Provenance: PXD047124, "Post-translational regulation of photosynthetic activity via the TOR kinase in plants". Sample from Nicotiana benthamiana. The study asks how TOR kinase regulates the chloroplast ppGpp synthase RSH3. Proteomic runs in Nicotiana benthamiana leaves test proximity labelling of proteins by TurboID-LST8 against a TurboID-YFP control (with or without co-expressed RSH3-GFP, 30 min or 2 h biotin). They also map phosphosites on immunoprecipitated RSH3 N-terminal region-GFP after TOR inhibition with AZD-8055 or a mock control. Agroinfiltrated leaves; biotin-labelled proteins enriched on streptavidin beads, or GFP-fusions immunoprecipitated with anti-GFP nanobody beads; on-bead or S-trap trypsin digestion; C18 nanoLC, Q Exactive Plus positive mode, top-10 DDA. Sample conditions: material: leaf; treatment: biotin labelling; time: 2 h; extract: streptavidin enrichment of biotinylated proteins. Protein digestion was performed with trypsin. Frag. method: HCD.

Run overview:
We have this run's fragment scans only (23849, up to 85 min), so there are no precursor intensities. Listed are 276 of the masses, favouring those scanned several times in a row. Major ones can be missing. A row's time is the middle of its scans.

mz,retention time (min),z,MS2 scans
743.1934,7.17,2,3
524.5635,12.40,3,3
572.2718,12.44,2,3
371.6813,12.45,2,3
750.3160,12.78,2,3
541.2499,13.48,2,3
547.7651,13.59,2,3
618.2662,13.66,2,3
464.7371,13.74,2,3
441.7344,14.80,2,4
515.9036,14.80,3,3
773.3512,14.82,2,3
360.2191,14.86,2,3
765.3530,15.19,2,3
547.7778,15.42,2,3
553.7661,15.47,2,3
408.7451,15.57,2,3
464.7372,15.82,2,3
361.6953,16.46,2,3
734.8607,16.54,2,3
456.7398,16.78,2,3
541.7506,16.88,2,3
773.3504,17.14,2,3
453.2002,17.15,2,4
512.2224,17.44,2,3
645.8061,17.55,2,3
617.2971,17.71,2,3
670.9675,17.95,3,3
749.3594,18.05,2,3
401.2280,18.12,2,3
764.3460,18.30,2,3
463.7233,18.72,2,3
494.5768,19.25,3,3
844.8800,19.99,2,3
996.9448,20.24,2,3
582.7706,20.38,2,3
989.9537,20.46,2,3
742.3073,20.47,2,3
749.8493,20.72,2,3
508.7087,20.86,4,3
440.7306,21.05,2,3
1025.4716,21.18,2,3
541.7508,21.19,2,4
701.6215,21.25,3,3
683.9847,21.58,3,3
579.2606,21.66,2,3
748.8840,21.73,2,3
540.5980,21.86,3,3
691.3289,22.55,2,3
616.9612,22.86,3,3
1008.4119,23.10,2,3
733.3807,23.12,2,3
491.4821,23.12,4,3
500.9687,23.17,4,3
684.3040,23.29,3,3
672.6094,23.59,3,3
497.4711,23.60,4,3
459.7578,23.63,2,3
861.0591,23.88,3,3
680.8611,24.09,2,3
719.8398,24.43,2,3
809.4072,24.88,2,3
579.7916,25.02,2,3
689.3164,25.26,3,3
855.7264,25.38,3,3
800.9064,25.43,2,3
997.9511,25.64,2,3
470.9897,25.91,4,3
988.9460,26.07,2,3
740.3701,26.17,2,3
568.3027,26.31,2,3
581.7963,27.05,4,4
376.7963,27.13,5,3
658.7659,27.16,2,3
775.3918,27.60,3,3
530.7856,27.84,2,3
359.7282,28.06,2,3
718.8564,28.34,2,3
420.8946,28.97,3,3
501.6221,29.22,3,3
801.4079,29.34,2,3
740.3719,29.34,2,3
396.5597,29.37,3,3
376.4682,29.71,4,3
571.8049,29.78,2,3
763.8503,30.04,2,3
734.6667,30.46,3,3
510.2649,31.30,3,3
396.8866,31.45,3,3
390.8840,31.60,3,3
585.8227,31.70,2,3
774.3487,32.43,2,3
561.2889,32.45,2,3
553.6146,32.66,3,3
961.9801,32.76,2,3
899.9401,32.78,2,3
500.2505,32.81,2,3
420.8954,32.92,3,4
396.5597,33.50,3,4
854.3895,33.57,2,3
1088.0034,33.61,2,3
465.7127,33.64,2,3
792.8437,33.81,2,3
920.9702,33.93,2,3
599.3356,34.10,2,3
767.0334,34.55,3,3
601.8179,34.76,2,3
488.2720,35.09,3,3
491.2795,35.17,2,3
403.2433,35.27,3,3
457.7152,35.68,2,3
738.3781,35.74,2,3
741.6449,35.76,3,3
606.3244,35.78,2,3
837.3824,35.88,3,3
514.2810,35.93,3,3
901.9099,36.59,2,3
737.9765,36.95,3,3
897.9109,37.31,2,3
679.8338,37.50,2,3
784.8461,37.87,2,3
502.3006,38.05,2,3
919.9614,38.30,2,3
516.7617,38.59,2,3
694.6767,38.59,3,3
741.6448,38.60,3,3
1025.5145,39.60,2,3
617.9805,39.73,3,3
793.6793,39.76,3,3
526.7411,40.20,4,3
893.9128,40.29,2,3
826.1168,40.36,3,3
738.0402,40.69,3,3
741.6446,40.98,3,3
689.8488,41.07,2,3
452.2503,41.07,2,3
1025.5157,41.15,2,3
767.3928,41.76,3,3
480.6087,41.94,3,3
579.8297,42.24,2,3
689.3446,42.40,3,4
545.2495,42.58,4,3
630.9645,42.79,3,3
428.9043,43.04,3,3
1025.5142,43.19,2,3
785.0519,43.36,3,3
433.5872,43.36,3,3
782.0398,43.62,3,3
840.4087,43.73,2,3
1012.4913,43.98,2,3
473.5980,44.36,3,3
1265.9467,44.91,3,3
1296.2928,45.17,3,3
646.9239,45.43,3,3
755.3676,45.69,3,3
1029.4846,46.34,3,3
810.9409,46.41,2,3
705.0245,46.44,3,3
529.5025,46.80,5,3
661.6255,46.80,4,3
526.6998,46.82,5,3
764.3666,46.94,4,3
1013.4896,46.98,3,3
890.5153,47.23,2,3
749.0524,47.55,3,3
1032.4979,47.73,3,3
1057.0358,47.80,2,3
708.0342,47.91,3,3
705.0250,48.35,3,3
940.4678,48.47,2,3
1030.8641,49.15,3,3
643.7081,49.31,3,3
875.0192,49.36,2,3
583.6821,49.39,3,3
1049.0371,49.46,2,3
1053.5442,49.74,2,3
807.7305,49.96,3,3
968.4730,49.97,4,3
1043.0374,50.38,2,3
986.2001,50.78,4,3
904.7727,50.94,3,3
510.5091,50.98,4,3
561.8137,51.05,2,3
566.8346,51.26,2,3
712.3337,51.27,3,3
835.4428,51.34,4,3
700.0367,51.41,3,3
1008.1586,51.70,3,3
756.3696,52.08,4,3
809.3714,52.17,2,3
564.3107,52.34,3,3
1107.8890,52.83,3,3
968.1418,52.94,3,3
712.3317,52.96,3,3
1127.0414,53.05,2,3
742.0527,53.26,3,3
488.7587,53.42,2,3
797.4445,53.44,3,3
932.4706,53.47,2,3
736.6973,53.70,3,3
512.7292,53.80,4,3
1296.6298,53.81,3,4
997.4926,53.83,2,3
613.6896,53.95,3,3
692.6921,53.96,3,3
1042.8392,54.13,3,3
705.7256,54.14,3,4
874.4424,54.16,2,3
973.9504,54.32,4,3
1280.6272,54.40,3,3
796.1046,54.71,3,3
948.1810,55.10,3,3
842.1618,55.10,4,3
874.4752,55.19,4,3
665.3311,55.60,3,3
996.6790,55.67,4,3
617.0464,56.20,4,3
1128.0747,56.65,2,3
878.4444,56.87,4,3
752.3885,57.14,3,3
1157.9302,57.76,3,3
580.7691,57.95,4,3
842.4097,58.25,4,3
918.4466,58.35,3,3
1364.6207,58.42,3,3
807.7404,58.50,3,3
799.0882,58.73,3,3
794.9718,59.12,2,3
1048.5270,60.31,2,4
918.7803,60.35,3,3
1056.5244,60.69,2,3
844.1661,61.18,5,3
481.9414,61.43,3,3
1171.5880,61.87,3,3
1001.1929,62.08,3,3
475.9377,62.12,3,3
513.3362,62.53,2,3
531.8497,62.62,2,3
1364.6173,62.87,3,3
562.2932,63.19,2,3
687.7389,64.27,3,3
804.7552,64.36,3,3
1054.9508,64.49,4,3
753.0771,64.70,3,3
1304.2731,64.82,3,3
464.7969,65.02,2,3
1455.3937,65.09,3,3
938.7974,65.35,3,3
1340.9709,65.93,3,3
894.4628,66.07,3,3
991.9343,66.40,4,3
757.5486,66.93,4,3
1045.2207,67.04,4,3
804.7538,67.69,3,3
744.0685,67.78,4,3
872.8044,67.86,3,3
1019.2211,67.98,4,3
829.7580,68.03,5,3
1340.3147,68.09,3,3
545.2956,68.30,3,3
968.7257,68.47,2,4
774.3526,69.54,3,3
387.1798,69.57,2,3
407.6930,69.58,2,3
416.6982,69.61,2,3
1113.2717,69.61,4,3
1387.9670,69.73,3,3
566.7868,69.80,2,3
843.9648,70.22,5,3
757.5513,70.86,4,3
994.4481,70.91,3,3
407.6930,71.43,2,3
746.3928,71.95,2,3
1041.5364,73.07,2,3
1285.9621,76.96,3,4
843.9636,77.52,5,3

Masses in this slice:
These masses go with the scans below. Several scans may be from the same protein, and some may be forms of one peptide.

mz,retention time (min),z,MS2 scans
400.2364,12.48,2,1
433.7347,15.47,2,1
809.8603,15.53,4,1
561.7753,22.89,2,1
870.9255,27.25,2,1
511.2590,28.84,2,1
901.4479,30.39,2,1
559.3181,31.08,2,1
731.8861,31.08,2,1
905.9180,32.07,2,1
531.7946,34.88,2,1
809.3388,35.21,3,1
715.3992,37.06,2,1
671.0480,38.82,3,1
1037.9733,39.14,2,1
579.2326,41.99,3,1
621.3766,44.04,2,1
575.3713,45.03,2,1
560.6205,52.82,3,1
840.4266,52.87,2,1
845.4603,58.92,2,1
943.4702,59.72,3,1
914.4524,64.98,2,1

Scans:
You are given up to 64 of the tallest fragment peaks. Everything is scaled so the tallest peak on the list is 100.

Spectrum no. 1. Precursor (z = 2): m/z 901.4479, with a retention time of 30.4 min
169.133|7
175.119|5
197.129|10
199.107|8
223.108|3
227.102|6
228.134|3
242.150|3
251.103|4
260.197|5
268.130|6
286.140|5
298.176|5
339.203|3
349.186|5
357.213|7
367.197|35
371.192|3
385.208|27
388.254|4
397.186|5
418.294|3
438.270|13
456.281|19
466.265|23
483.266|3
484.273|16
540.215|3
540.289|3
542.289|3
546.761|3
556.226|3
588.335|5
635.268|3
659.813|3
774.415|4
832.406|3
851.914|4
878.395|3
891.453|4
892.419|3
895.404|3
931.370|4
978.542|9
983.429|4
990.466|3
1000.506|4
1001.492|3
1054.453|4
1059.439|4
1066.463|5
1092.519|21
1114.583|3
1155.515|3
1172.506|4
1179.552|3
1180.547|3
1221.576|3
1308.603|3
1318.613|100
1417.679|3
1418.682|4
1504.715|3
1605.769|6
Ranked matches:
  VPTSVPEPYEDAEQLK, probability 99%
Explained peaks: 1318.613 y(11), 367.197 b(4)-H2O, 385.208 b(4), 466.265 b(5)-H2O, 1092.519 y(9), 456.281 a(5), 484.273 b(5), 197.129 b(2), 199.107 internal PT, 169.133 a(2), 357.213 a(4), 1605.769 y(14), 268.130 internal PTS-H2O, 227.102 internal PE, 260.197 y(2), 588.335 y(5), 286.140 internal PTS, 298.176 b(3), 1418.682 y(12) M+1, 388.254 y(3), 851.914 y(15)^2+, 659.813 y(11)^2+, 371.192 internal EQL, 242.150 internal QL, 1504.715 y(13), 1221.576 y(10), 546.761 y(9)^2+, 1417.679 y(12), 832.406 y(7)

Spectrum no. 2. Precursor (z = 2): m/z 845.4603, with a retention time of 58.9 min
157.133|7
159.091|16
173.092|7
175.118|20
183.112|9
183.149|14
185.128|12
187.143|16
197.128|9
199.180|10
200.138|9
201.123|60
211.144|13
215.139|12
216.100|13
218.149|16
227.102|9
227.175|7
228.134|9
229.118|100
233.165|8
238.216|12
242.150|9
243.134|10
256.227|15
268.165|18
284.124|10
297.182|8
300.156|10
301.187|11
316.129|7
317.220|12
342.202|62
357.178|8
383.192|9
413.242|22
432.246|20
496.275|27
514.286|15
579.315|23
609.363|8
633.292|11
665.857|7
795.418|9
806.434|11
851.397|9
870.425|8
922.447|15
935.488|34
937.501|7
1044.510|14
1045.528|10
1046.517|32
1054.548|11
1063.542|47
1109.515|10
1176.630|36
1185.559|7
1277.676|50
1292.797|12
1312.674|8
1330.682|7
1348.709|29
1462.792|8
Ranked matches:
  DLLATIQQ(deam)NLFDVAK, probability 80%
  DLLATIQQN(deam)LFDVAK, probability 15%
Explained peaks for the first candidate: 229.118 b(2), 342.202 b(3), 201.123 a(2), 1277.676 y(11), 1063.542 y(9), 1176.630 y(10), 935.488 y(8), 1046.517 y(9)-NH3, 1348.709 y(12), 496.275 b(5)-H2O, 579.315 y(5), 413.242 b(4), 432.246 y(4), 187.143 internal TI-CO, 218.149 y(2), 514.286 b(5), 185.128 internal LA, 317.220 y(3), 215.139 internal TI, 806.434 y(7), 1045.528 y(9)-H2O, 199.180 internal LL-CO, 228.134 internal NL, 200.138 y(2)-H2O, 242.150 internal IQ, 197.128 internal TI-H2O, 609.363 b(6)-H2O, 357.178 internal Q(deam)NL, 157.133 internal LA-CO, 227.175 internal LL, 1330.682 y(12)-H2O, 665.857 y(12)-H2O^2+, 173.092 internal AT

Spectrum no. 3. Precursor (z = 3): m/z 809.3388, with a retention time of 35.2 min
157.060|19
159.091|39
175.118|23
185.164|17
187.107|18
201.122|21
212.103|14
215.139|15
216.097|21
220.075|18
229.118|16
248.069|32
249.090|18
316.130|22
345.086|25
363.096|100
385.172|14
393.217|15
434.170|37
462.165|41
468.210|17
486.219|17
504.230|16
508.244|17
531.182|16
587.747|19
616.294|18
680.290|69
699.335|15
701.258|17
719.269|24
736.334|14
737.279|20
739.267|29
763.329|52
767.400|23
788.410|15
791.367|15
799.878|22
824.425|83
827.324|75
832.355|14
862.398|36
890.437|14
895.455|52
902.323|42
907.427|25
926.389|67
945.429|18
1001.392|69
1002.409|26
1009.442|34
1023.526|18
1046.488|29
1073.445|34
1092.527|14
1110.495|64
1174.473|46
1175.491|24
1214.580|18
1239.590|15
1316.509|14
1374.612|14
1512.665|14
Ranked matches:
  C(cam)SDVSSTIDSSLTM(diox)VMGDDM(ox)VK, probability 25%
  C(cam)SDVSSTIDSSLTMVM(diox)GDDM(ox)VK, probability 15%
  something else, probability 60%
Explained peaks for the first candidate: 363.096 b(3), 680.290 y(6), 1174.473 y(10), 462.165 b(4), 434.170 a(4), 1073.445 y(9), 248.069 b(2), 345.086 b(3)-H2O, 719.269 b(7)-H2O, 737.279 b(7), 587.747 y(10)^2+, 220.075 a(2), 616.294 y(6)-CH4SO, 508.244 y(4), 531.182 b(5)-H2O, 393.217 y(3), 832.355 b(8)-H2O, 1512.665 y(14)-CH4SO, 1374.612 y(12)

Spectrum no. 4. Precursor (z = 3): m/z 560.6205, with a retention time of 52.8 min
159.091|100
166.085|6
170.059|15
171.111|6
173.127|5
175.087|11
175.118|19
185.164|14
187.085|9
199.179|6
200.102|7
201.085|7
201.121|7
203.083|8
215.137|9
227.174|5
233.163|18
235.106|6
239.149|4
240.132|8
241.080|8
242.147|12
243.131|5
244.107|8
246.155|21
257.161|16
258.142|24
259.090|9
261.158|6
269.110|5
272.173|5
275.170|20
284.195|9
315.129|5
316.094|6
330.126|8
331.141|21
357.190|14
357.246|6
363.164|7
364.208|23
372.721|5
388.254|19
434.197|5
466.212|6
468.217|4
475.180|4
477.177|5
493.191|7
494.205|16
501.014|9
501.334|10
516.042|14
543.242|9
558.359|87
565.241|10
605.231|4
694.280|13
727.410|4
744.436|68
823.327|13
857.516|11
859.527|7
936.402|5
Ranked matches:
  MAQYAEELWGLLQK, probability 99%
Explained peaks: 159.091 Imm-W, 558.359 y(5), 744.436 y(6), 258.142 y(2)-NH3, 364.208 y(6)-NH3^2+, 331.141 b(3), 275.170 y(2), 388.254 y(3), 494.205 b(4), 257.161 y(2)-H2O, 357.190 internal LWG, 823.327 b(7), 694.280 b(6), 242.147 internal LQ, 857.516 y(7), 175.087 a(2), 565.241 b(5), 501.334 y(4), 215.137 internal EL-CO, 259.090 internal EE, 284.195 internal GLL, 203.083 b(2), 241.080 internal EE-H2O, 244.107 internal WG, 330.126 internal AEE, 363.164 internal AQY, 201.085 internal AE, 200.102 internal AQ, 493.191 internal YAEE, 235.106 internal YA, 199.179 internal LL-CO, 466.212 a(4), 171.111 internal GL, 434.197 internal AQYA, 372.721 y(6)^2+, 243.131 internal EL, 227.174 internal LL, 477.177 b(4)-NH3, 936.402 b(8), 727.410 y(6)-NH3

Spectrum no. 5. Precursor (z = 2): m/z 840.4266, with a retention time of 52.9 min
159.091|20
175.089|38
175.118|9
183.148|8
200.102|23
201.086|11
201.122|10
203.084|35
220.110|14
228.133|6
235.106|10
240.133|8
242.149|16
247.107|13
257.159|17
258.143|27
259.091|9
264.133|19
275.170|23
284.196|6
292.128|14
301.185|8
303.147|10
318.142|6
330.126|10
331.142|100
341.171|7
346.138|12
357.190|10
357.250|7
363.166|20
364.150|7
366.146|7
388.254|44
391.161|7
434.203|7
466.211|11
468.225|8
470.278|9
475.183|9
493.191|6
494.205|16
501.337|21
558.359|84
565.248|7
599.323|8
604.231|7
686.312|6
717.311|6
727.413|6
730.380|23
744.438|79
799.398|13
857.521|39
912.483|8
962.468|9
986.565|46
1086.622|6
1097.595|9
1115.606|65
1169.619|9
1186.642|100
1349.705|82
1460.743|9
The same neutral mass as scan 4, at another charge and at about the same time. The peaks in common include that scan's b(4), b(5), y(2), y(3), y(4), y(5), y(6) and y(7).
Ranked matches:
  MAQYAEELWGLLQK, probability 99%
Explained peaks: 331.142 b(3), 1186.642 y(10), 558.359 y(5), 1349.705 y(11), 744.438 y(6), 1115.606 y(9), 986.565 y(8), 388.254 y(3), 857.521 y(7), 175.089 a(2), 203.084 b(2), 258.143 y(2)-NH3, 275.170 y(2), 730.380 y(12)-H2O^2+, 200.102 internal AQ, 501.337 y(4), 363.166 internal AQY, 159.091 Imm-W, 264.133 internal QY-CO, 257.159 y(2)-H2O, 242.149 internal LQ, 494.205 b(4), 292.128 internal QY, 346.138 internal YAE-H2O, 466.211 a(4), 201.086 internal AE, 235.106 internal YA, 330.126 internal AEE, 357.190 internal LWG, 303.147 a(3), 259.091 internal EE, 1169.619 y(10)-NH3, 1460.743 y(12)-NH3, 470.278 internal LWGL, 1097.595 y(9)-H2O, 364.150 internal YAE, 565.248 b(5), 434.203 internal AQYA, 284.196 internal GLL, 493.191 internal YAEE, 727.413 y(6)-NH3

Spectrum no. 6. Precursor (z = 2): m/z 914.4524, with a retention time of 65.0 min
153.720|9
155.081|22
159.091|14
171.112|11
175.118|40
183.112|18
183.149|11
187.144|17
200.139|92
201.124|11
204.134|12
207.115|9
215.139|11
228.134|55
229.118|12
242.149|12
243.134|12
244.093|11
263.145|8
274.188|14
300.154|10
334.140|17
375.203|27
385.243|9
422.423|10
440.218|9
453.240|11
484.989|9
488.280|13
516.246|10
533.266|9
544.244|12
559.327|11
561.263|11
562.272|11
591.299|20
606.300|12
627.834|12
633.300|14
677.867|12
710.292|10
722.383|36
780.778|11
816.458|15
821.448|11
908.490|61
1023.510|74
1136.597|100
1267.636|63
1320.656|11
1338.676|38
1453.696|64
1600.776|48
Ranked matches:
  NLFDAMLDSVYAALER, probability 99%
Explained peaks: 1136.597 y(10), 200.139 a(2), 1023.510 y(9), 1453.696 y(13), 1267.636 y(11), 908.490 y(8), 228.134 b(2), 1600.776 y(14), 175.118 y(1), 1338.676 y(12), 722.383 y(6), 375.203 b(3), 334.140 internal FDA, 488.280 y(4), 243.134 internal LE, 229.118 internal LD, 544.244 b(5)-NH3, 821.448 y(7), 1320.656 y(12)-H2O, 215.139 internal LE-CO, 559.327 y(5), 561.263 b(5), 201.124 internal LD-CO

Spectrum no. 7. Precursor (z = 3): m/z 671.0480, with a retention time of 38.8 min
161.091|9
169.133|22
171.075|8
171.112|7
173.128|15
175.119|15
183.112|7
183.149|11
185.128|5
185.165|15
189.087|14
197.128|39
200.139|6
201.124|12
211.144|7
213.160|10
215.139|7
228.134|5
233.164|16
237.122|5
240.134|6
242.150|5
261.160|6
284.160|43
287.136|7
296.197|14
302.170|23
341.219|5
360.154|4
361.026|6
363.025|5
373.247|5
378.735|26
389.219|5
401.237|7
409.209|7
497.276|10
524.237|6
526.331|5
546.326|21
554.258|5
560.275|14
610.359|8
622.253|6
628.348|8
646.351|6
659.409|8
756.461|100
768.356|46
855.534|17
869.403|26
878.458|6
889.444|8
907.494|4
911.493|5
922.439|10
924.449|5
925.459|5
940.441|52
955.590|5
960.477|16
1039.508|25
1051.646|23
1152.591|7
Ranked matches:
  FIQGTVADGAPVVPISAQLK, probability 90%
Explained peaks: 756.461 y(7), 378.735 y(7)^2+, 1039.508 b(11)-H2O, 1051.646 y(10), 546.326 y(5), 855.534 y(8), 960.477 b(10), 233.164 a(2), 296.197 internal PVV, 497.276 internal PISAQ, 628.348 b(6)-H2O, 889.444 b(9), 610.359 internal PISAQL, 659.409 y(6), 287.136 internal QGT, 646.351 b(6), 261.160 b(2), 389.219 b(3), 526.331 y(10)^2+

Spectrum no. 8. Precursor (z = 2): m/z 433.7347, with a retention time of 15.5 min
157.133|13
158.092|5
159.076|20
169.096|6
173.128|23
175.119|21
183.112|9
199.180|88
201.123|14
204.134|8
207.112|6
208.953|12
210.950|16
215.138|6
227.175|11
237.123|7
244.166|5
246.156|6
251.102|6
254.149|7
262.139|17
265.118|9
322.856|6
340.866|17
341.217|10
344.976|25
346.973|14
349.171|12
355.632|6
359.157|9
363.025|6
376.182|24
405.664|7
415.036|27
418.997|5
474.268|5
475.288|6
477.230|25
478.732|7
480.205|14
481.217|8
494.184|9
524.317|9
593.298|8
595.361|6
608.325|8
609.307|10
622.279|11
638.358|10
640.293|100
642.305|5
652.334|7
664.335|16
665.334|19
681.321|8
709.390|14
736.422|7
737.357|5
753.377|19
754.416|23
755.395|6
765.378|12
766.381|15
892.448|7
Ranked matches:
  LIYTNDK, probability 98%
Explained peaks: 640.293 y(5), 199.180 a(2), 477.230 y(4), 376.182 y(3), 753.377 y(6), 262.139 y(2), 622.279 y(5)-H2O, 227.175 b(2), 494.184 internal YTND, 359.157 y(3)-NH3
Apparently also in the isolation window: VTAIMSDK, 2+, precursor 432.73. Ions: 201.123 b(2), 349.171 y(3), 593.298 y(5), 664.335 y(6), 765.378 y(7)

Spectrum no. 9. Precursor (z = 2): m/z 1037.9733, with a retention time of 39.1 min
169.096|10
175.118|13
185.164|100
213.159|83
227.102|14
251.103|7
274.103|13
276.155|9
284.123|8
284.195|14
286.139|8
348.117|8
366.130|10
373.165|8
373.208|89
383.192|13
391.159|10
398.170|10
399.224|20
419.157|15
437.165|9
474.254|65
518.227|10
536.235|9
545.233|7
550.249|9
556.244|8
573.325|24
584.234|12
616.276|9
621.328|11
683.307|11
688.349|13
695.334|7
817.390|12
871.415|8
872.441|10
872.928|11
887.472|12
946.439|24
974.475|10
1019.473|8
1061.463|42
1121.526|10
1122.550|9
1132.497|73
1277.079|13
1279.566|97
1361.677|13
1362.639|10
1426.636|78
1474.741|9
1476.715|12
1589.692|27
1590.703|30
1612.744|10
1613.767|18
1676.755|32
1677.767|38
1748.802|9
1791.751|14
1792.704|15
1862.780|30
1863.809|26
Ranked matches:
  IVADSYFFADEEDVTPEK, probability 99%
Explained peaks: 185.164 a(2), 1279.566 y(11), 373.208 y(3), 213.159 b(2), 1426.636 y(12), 1132.497 y(10), 474.254 y(4), 1061.463 y(9), 1590.703 y(13) M+1, 1862.780 y(16), 1589.692 y(13), 946.439 y(8), 573.325 y(5), 399.224 b(4), 227.102 internal PE, 284.195 b(3), 1791.751 y(15), 274.103 internal ADS, 688.349 y(6), 817.390 y(7), 398.170 internal SYF, 366.130 internal DSY, 437.165 internal ADSY, 276.155 y(2), 286.139 internal VAD, 348.117 internal DSY-H2O, 251.103 internal SY

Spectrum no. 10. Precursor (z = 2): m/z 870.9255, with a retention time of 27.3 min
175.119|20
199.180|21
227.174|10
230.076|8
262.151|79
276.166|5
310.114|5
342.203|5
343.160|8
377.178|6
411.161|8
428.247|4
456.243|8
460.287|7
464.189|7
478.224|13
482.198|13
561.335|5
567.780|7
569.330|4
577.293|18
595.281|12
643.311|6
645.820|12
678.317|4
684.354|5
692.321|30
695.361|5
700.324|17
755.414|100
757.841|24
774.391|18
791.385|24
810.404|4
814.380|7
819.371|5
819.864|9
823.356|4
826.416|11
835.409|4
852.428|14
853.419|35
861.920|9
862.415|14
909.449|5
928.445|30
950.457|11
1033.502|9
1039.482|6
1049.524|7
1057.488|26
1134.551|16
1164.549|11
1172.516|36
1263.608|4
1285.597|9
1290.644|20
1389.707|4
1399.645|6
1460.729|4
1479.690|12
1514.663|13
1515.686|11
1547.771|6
Ranked matches:
  LIDNLDEHVDVTDSR, probability 99%
Explained peaks: 262.151 y(2), 1172.516 y(10), 692.321 y(6), 928.445 y(8), 1057.488 y(9), 791.385 y(7), 757.841 y(13)^2+, 199.180 a(2), 175.119 y(1), 577.293 y(5), 700.324 y(12)^2+, 862.415 prec-NH3^2+, 478.224 y(4), 1514.663 y(13), 1479.690 b(13), 950.457 b(8), 1164.549 b(10), 227.174 b(2), 861.920 prec-H2O^2+, 1285.597 y(11), 343.160 internal IDN, 456.243 b(4), 230.076 internal DN, 814.380 y(14)^2+, 1049.524 b(9), 643.311 y(11)^2+, 1039.482 y(9)-H2O, 1399.645 y(12), 377.178 y(3), 684.354 b(6), 342.203 b(3), 569.330 b(5), 1263.608 b(11), 428.247 a(4)

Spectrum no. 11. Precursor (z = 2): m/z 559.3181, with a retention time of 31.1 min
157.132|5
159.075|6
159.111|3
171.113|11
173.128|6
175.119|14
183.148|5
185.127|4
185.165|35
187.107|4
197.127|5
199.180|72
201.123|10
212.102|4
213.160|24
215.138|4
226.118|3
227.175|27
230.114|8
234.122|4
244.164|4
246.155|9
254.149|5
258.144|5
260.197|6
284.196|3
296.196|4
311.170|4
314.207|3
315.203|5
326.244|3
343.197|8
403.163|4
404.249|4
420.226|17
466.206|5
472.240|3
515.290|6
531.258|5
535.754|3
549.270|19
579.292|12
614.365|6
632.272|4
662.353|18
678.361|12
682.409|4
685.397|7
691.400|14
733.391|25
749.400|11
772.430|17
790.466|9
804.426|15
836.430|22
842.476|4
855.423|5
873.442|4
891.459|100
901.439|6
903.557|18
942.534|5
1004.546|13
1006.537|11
Ranked matches:
  LLSAAIEC(cam)LK, probability 99%
Explained peaks: 891.459 y(8), 199.180 a(2), 227.175 b(2), 733.391 y(6), 549.270 y(4), 662.353 y(5), 420.226 y(3), 804.426 y(7), 1004.546 y(9), 201.123 internal LS, 343.197 internal LSAA, 230.114 internal SAA, 159.075 internal SA, 260.197 y(2), 173.128 internal LS-CO, 157.132 internal AI-CO, 531.258 y(4)-H2O, 296.196 b(3)-H2O, 185.127 internal AI, 873.442 y(8)-H2O, 403.163 internal IEC(cam), 212.102 internal SAA-H2O, 314.207 b(3)

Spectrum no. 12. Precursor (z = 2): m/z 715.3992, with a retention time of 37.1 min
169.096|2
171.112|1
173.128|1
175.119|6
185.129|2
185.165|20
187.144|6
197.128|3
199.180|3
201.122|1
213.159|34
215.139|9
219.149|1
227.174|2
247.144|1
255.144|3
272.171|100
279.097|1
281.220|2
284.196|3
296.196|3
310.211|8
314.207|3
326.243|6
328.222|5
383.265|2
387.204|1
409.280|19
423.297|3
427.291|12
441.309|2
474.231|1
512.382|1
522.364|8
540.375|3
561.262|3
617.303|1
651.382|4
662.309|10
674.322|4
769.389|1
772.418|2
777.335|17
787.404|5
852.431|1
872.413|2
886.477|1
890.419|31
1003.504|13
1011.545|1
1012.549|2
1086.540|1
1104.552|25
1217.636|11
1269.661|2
Ranked matches:
  VLITILDTSSDPR, probability 99%
Explained peaks: 272.171 y(2), 213.159 b(2), 890.419 y(8), 1104.552 y(10), 185.165 a(2), 409.280 b(4)-H2O, 777.335 y(7), 1003.504 y(9), 427.291 b(4), 1217.636 y(11), 662.309 y(6), 215.139 internal IT, 310.211 internal LIT-H2O, 522.364 b(5)-H2O, 175.119 y(1), 326.243 b(3), 187.144 internal IT-CO, 328.222 internal LIT, 199.180 internal LI-CO, 540.375 b(5), 561.262 y(5), 197.128 internal IT-H2O, 255.144 y(2)-NH3, 227.174 internal LI, 441.309 internal LITI, 872.413 y(8)-H2O, 512.382 a(5), 474.231 y(4), 1086.540 y(10)-H2O

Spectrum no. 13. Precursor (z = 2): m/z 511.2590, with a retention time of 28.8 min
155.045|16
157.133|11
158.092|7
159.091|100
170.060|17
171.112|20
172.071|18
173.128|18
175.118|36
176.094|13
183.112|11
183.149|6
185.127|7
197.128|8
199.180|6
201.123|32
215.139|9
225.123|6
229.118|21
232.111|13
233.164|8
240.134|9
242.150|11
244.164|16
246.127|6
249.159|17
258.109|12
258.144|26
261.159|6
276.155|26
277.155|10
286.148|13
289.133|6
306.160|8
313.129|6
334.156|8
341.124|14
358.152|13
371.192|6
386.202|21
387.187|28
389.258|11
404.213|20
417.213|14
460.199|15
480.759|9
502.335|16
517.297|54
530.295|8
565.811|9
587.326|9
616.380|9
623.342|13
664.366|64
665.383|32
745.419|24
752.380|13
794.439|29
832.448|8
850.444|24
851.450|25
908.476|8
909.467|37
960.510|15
Ranked matches:
  GNWFIQEK, probability 99%
Explained peaks: 159.091 Imm-W, 664.366 y(5), 517.297 y(4), 387.187 y(3)-NH3, 258.144 y(2)-H2O, 276.155 y(2), 851.450 y(6) M+1, 850.444 y(6), 386.202 y(3)-H2O, 404.213 y(3), 172.071 b(2), 155.045 b(2)-NH3, 341.124 b(3)-NH3, 417.213 y(6)-NH3^2+, 358.152 b(3), 258.109 internal QE, 242.150 internal IQ, 306.160 internal WF-CO, 334.156 internal WF, 233.164 internal FI-CO, 371.192 internal IQE, 261.159 internal FI

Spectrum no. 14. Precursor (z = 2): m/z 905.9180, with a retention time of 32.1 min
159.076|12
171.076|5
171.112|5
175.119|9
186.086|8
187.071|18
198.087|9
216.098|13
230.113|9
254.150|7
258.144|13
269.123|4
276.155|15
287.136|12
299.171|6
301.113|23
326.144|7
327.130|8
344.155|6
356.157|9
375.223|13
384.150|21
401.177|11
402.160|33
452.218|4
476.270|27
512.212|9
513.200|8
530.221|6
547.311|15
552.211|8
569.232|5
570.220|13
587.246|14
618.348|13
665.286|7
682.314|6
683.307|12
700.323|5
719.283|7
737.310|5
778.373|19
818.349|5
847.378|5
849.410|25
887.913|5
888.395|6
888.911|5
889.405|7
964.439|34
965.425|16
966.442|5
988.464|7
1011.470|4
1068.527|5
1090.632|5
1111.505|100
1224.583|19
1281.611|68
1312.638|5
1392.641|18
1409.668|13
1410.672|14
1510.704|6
Ranked matches:
  DANTQGIFDAC(cam)AATVEK, probability 99%
Explained peaks: 1111.505 y(10), 1281.611 y(12), 964.439 y(9), 402.160 b(4), 476.270 y(4), 849.410 y(8), 301.113 b(3), 384.150 b(4)-H2O, 1224.583 y(11), 778.373 y(7), 1392.641 y(13)-NH3, 187.071 b(2), 276.155 y(2), 547.311 y(5), 1410.672 y(13) M+1, 587.246 b(6), 375.223 y(3), 258.144 y(2)-H2O, 216.098 internal NT, 1409.668 y(13), 618.348 y(6), 570.220 b(6)-NH3, 159.076 a(2), 287.136 internal ANT, 401.177 internal NTQG, 230.113 internal TQ, 198.087 internal NT-H2O, 512.212 b(5)-H2O, 186.086 internal AN, 326.144 internal NTQ-H2O, 344.155 internal NTQ, 682.314 b(7)-H2O, 299.171 internal QGI, 1510.704 y(14), 530.221 b(5), 700.323 b(7), 569.232 b(6)-H2O, 171.112 internal GI, 269.123 internal ANT-H2O

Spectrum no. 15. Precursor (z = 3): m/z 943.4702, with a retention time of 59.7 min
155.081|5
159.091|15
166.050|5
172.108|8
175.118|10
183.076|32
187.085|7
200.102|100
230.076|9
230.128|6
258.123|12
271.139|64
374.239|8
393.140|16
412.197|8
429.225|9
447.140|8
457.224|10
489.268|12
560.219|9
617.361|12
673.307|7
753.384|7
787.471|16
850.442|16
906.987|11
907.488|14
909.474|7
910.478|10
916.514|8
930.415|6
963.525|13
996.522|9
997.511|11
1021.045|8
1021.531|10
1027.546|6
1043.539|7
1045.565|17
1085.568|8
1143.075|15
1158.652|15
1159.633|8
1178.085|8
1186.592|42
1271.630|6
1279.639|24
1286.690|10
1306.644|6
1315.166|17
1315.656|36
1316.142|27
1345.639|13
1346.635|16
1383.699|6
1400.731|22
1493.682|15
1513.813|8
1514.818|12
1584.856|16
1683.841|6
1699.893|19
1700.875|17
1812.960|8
Ranked matches:
  AQAWSDEDLLDALNQLEEGLKDNIK, probability 99%
Explained peaks: 200.102 b(2), 271.139 b(3), 1186.592 y(21)^2+, 183.076 b(2)-NH3, 1279.639 y(22)^2+, 1400.731 y(12), 1699.893 y(15), 1045.565 y(9), 1315.166 y(23)^2+, 787.471 y(7), 1584.856 y(14), 850.442 y(15)^2+, 159.091 Imm-W, 1143.075 y(20)^2+, 1158.652 y(10), 907.488 y(16)^2+ M+1, 963.525 y(17)^2+, 258.123 internal AW, 489.268 y(4), 1514.818 y(13) M+1, 617.361 y(5), 906.987 y(16)^2+, 457.224 b(4), 1286.690 y(11), 230.076 internal DN, 429.225 a(4), 1021.045 y(18)^2+, 1513.813 y(13), 1812.960 y(16), 916.514 y(8), 374.239 y(3), 172.108 a(2), 1085.568 y(19)^2+, 1178.085 y(21)-NH3^2+, 1027.546 y(9)-H2O, 1306.644 y(23)-NH3^2+, 230.128 internal AW-CO, 1383.699 y(12)-NH3

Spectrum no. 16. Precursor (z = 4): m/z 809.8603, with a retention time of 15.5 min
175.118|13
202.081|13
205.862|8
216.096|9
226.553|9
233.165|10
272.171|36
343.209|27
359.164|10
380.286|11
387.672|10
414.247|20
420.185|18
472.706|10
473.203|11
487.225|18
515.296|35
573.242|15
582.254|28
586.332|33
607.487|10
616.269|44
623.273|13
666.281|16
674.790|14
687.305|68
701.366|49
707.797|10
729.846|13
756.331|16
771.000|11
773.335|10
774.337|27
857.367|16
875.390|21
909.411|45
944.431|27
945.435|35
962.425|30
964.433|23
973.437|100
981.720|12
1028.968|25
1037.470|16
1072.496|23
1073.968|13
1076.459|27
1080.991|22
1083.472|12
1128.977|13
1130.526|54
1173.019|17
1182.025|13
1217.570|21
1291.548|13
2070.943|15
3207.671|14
Ranked matches:
  RSDGAEASTSNSQGATEEKD(me)EQNEDATAAPR, probability 50%
  RSDGAEASTSNSQGATEEKDE(me)QNEDATAAPR, probability 20%
  RSDGAEASTSNSQGATEEK(me)DEQNEDATAAPR, probability 15%
  something else, probability 15%
Explained peaks for the first candidate: 973.437 y(18)^2+, 687.305 b(7), 701.366 y(7), 909.411 y(16)^2+, 616.269 b(6), 272.171 y(2), 515.296 y(5), 586.332 y(6), 962.425 b(10), 582.254 b(12)^2+, 774.337 b(8), 1076.459 b(11), 343.209 y(3), 944.431 y(9), 1028.968 y(19)-NH3^2+, 1072.496 y(10), 964.433 y(18)-H2O^2+, 1080.991 y(20)^2+, 875.390 b(9), 414.247 y(4), 487.225 b(5), 1173.019 y(22)-NH3^2+, 1037.470 y(19)^2+, 756.331 b(8)-H2O, 666.281 b(14)-NH3^2+, 857.367 b(9)-H2O, 573.242 b(12)-H2O^2+, 674.790 b(14)^2+, 175.118 y(1), 1291.548 b(13), 729.846 y(13)^2+, 202.081 internal SN, 1073.968 b(21)-H2O^2+, 473.203 b(10)-NH3^2+, 472.706 b(10)-H2O^2+, 387.672 b(8)^2+, 359.164 b(3)

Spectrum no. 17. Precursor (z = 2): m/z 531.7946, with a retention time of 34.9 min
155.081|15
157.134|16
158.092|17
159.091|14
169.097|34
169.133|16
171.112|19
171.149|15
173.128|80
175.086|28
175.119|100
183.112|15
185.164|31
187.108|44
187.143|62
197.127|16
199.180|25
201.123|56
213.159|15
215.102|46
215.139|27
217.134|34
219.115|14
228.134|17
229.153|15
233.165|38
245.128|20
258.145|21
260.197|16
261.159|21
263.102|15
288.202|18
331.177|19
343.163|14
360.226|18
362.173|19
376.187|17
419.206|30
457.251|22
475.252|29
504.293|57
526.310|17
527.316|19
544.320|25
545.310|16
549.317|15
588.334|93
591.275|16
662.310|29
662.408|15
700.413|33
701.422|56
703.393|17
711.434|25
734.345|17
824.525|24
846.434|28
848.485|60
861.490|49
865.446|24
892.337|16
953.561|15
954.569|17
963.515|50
Ranked matches:
  VDFLLDNVK, probability 99%
Explained peaks: 588.334 b(5), 848.485 y(7), 701.422 y(6), 963.515 y(8), 215.102 b(2), 187.108 a(2), 475.252 b(4), 457.251 b(4)-H2O, 362.173 b(3), 360.226 y(3), 376.187 internal DFL, 229.153 y(2)-NH3, 343.163 internal LDN

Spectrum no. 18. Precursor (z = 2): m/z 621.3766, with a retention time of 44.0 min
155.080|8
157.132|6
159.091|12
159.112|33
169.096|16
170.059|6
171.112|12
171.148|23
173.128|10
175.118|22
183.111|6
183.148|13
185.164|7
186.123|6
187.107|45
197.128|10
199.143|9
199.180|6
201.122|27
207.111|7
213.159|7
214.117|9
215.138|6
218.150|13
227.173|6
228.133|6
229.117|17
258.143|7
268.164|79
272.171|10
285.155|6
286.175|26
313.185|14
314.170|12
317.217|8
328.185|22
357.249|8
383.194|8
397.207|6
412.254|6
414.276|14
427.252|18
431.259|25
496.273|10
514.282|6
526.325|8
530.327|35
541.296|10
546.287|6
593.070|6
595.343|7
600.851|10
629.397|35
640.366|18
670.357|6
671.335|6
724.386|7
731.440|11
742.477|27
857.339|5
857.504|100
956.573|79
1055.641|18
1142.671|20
Ranked matches:
  VSVVDLVVNVAK, probability 99%
Explained peaks: 857.504 y(8), 956.573 y(9), 268.164 b(3)-H2O, 187.107 b(2), 629.397 y(6), 530.327 y(5), 159.112 a(2), 742.477 y(7), 201.122 y(2)-NH3, 286.175 b(3), 431.259 y(4), 171.148 internal VV-CO, 328.185 internal VDL, 1142.671 y(11), 1055.641 y(10), 427.252 internal VVDL, 229.117 internal DL, 169.096 b(2)-H2O, 313.185 internal VVN, 218.150 y(2), 314.170 internal VVD, 171.112 internal VA, 199.143 internal VV, 214.117 internal VN, 317.217 y(3), 595.343 b(6)-H2O, 213.159 internal LV, 185.164 internal LV-CO, 285.155 internal NVA, 412.254 internal VVNV, 186.123 internal VN-CO

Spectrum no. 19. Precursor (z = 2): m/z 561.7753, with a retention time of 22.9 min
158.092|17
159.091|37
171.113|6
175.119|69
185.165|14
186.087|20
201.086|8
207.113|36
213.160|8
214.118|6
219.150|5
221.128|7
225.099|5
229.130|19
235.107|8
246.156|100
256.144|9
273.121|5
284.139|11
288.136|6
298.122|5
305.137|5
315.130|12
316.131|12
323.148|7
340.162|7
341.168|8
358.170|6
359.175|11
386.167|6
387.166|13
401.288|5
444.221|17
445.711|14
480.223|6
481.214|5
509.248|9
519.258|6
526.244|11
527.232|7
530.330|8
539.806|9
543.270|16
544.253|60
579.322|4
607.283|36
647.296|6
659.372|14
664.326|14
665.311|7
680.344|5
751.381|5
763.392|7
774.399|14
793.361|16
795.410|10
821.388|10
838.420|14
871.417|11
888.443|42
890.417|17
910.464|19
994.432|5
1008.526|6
Ranked matches:
  AYNDEELIR, probability 99%
Explained peaks: 175.119 y(1), 888.443 y(7), 207.113 a(2), 158.092 y(1)-NH3, 659.372 y(5), 774.399 y(6), 871.417 y(7)-NH3, 530.330 y(4), 235.107 b(2), 401.288 y(3)

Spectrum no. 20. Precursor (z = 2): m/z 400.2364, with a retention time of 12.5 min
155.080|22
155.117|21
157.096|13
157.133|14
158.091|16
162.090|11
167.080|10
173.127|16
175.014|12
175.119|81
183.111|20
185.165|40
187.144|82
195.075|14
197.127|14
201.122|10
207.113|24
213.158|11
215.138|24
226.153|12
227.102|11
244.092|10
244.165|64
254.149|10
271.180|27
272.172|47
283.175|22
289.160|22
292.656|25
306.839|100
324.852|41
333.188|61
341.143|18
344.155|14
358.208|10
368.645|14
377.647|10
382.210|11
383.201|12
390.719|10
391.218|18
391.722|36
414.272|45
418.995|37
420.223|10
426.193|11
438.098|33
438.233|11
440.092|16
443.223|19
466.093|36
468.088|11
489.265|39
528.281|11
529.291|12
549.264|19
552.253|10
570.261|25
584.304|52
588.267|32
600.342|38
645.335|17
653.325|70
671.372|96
Ranked matches:
  KAADGPLK, probability 98%
Explained peaks: 671.372 y(7), 414.272 y(4), 600.342 y(6), 391.722 prec-NH3^2+, 271.180 b(3), 183.111 b(2)-NH3, 443.223 b(5), 529.291 y(5), 426.193 b(5)-NH3, 254.149 b(3)-NH3

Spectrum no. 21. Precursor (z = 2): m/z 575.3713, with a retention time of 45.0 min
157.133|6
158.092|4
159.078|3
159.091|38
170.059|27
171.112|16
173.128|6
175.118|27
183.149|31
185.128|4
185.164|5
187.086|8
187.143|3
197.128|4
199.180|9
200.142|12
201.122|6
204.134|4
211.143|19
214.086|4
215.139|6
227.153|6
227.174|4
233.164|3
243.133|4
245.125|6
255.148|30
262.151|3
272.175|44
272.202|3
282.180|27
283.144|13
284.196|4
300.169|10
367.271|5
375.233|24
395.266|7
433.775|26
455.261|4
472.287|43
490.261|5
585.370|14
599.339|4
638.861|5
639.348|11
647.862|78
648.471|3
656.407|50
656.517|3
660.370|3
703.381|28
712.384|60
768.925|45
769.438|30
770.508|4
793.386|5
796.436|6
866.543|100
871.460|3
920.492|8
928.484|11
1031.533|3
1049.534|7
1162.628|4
Ranked matches:
  GLIPLAIPLSR, probability 99%
Explained peaks: 866.543 y(8), 656.407 y(6), 472.287 y(4), 282.180 internal PLA, 175.118 y(1), 433.775 y(8)^2+, 375.233 y(3), 171.112 b(2), 585.370 y(5), 395.266 internal IPLA, 245.125 y(2)-NH3, 455.261 y(4)-NH3, 284.196 b(3), 158.092 y(1)-NH3, 262.151 y(2)

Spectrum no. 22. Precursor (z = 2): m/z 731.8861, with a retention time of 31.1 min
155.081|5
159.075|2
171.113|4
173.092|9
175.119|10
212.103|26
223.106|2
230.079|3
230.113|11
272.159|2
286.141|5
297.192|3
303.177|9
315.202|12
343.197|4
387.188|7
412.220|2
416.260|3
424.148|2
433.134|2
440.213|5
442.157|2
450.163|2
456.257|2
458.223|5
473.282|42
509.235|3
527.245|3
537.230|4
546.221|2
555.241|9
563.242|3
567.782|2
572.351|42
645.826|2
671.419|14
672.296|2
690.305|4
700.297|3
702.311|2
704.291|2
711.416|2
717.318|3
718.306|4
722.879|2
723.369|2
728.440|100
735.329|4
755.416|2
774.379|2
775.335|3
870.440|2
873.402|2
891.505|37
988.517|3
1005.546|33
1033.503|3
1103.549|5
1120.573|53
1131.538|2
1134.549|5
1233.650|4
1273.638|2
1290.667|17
Ranked matches:
  ATGLDNYGVVGLQR, probability 99%
Explained peaks: 728.440 y(7), 1120.573 y(10), 572.351 y(5), 473.282 y(4), 891.505 y(8), 1005.546 y(9), 212.103 b(3)-H2O, 1290.667 y(12), 671.419 y(6), 315.202 a(4), 230.113 b(3), 175.119 y(1), 173.092 b(2), 303.177 y(2), 555.241 b(6)-NH3, 387.188 internal TGLD, 440.213 b(5)-H2O, 458.223 b(5), 155.081 b(2)-H2O, 1103.549 y(10)-NH3, 286.141 internal GLD, 171.113 internal GL, 718.306 b(7)-NH3, 735.329 b(7), 1233.650 y(11), 343.197 b(4), 416.260 y(3), 717.318 b(7)-H2O, 230.079 internal DN, 988.517 y(9)-NH3, 456.257 y(4)-NH3, 159.075 internal TG, 450.163 internal DNYG, 873.402 b(9)-H2O, 722.879 prec-H2O^2+, 711.416 y(7)-NH3, 723.369 prec-NH3^2+, 272.159 internal TGL

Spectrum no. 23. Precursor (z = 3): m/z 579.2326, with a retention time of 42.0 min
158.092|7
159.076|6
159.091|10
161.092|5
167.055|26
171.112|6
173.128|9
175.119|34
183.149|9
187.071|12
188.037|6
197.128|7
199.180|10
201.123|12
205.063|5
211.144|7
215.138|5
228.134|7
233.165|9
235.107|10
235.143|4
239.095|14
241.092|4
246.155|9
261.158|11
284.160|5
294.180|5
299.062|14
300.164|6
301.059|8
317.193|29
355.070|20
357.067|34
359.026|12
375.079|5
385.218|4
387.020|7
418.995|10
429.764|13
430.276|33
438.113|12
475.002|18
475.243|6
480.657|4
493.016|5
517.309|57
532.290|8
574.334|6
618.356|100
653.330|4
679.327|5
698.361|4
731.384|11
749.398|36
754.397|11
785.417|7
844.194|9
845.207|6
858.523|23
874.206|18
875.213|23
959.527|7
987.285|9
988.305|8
Ranked matches:
  GM(ox)ESGIDDIMTSLAAR with an iron(III) ion in place of three protons (+52.911 Da) (unlocalised), probability 90%
Explained peaks: 618.356 y(6), 517.309 y(5), 749.398 y(7), 175.119 y(1), 430.276 y(4), 317.193 y(3), 874.206 b(8), 201.123 internal SL, 359.026 a(3), 731.384 y(7)-H2O, 987.285 b(9), 246.155 y(2), 173.128 internal SL-CO, 158.092 y(1)-NH3, 387.020 b(3), 171.112 internal GI, 300.164 y(3)-NH3, 205.063 b(2)

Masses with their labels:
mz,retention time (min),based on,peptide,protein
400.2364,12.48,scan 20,KAADGPLK,GAPB
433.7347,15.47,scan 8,LIYTNDK,"Ferredoxin--NADP reductase, chloroplastic (A0A1U7XQ91)"
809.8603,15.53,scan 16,RSDGAEASTSNSQGATEEKD(me)EQNEDATAAPR (site uncertain),a variant or close relative of Calnexin homolog 1-like (A0A1U7Y0A6)
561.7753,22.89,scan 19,AYNDEELIR,Annexin (A0A1U7XN46)
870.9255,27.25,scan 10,LIDNLDEHVDVTDSR,Syntaxin-51-like (A0A1U7XJR0)
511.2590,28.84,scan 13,GNWFIQEK,V-type proton ATPase subunit H (A0A1U7XNY3)
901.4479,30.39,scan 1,VPTSVPEPYEDAEQLK,Annexin (A0A1U7XN46)
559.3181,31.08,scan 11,LLSAAIEC(cam)LK,Annexin (A0A1U7XN46)
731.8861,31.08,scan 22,ATGLDNYGVVGLQR,Syntaxin-51-like (A0A1U7XJR0)
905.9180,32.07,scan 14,DANTQGIFDAC(cam)AATVEK,proline--tRNA ligase (A0A1U7WCD8)
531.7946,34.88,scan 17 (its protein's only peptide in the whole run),VDFLLDNVK,"Histidine biosynthesis bifunctional protein hisIE, chloroplastic (A0A1U7YMC7) (rests on one peptide)"
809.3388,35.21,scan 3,C(cam)SDVSSTIDSSLTM(diox)VMGDDM(ox)VK (only a guess),"GAPB, if the peptide is right"
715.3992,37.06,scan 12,VLITILDTSSDPR,V-type proton ATPase subunit H (A0A1U7XNY3)
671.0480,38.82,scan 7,FIQGTVADGAPVVPISAQLK,protein-synthesizing GTPase (A0A1U7X6U9)
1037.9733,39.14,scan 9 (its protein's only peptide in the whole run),IVADSYFFADEEDVTPEK,Uncharacterized protein LOC107800299 (A0A1S4AR09) (rests on one peptide)
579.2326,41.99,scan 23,"GM(ox)ESGIDDIMTSLAAR plus an iron(III) ion in place of three protons (+52.911 Da), site not determined","Ferredoxin--NADP reductase, chloroplastic (A0A1U7XQ91)"
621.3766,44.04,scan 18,VSVVDLVVNVAK,GAPB
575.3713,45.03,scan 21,GLIPLAIPLSR,Uncharacterized protein LOC104248022 isoform X1 (A0A1U7YH94)
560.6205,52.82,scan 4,MAQYAEELWGLLQK,"Ferredoxin--NADP reductase, chloroplastic (A0A1U7XQ91)"
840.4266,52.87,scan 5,MAQYAEELWGLLQK,"Ferredoxin--NADP reductase, chloroplastic (A0A1U7XQ91)"
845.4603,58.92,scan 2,DLLATIQQ(deam)NLFDVAK (site uncertain),proline--tRNA ligase (A0A1U7WCD8)
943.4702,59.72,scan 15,AQAWSDEDLLDALNQLEEGLKDNIK,V-type proton ATPase subunit H (A0A1U7XNY3)
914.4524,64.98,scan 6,NLFDAMLDSVYAALER,"Glucan endo-1,3-beta-glucosidase, basic vacuolar isoform GGIB50 (P23546)"

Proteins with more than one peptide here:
- Scans 1, 11 and 19: 3 peptides of Annexin (LOC104238394, A0A1U7XN46, Nicotiana sylvestris). These scans cover residues 6-21, 183-191 and 231-240 of its 316 residues.
- Scans 2 and 14: 2 peptides of proline--tRNA ligase (LOC104226125, A0A1U7WCD8, Nicotiana sylvestris). These scans cover residues 331-347 and 417-431 of its 517 residues.
- Scans 4, 5, 8 and 23: 3 peptides of Ferredoxin--NADP reductase, chloroplastic (LOC104241035, A0A1U7XQ91, Nicotiana sylvestris). These scans cover residues 166-172, 299-312 and 324-339 of its 362 residues.
- Scans 10 and 22: 2 peptides of Syntaxin-51-like (LOC104234766, A0A1U7XJR0, Nicotiana sylvestris). These scans cover residues 124-137 and 174-188 of its 233 residues.
- Scans 12, 13 and 15: 3 peptides of V-type proton ATPase subunit H (LOC104239628, A0A1U7XNY3, Nicotiana sylvestris). These scans cover residues 118-125, 306-330 and 376-388 of its 454 residues.
- Scans 18 and 20: 2 peptides of Glyceraldehyde-3-phosphate dehydrogenase B, chloroplastic (GAPB, P09044, Nicotiana tabacum). These scans cover residues 295-306 and 320-327 of its 438 residues. Scan 3 may belong here too.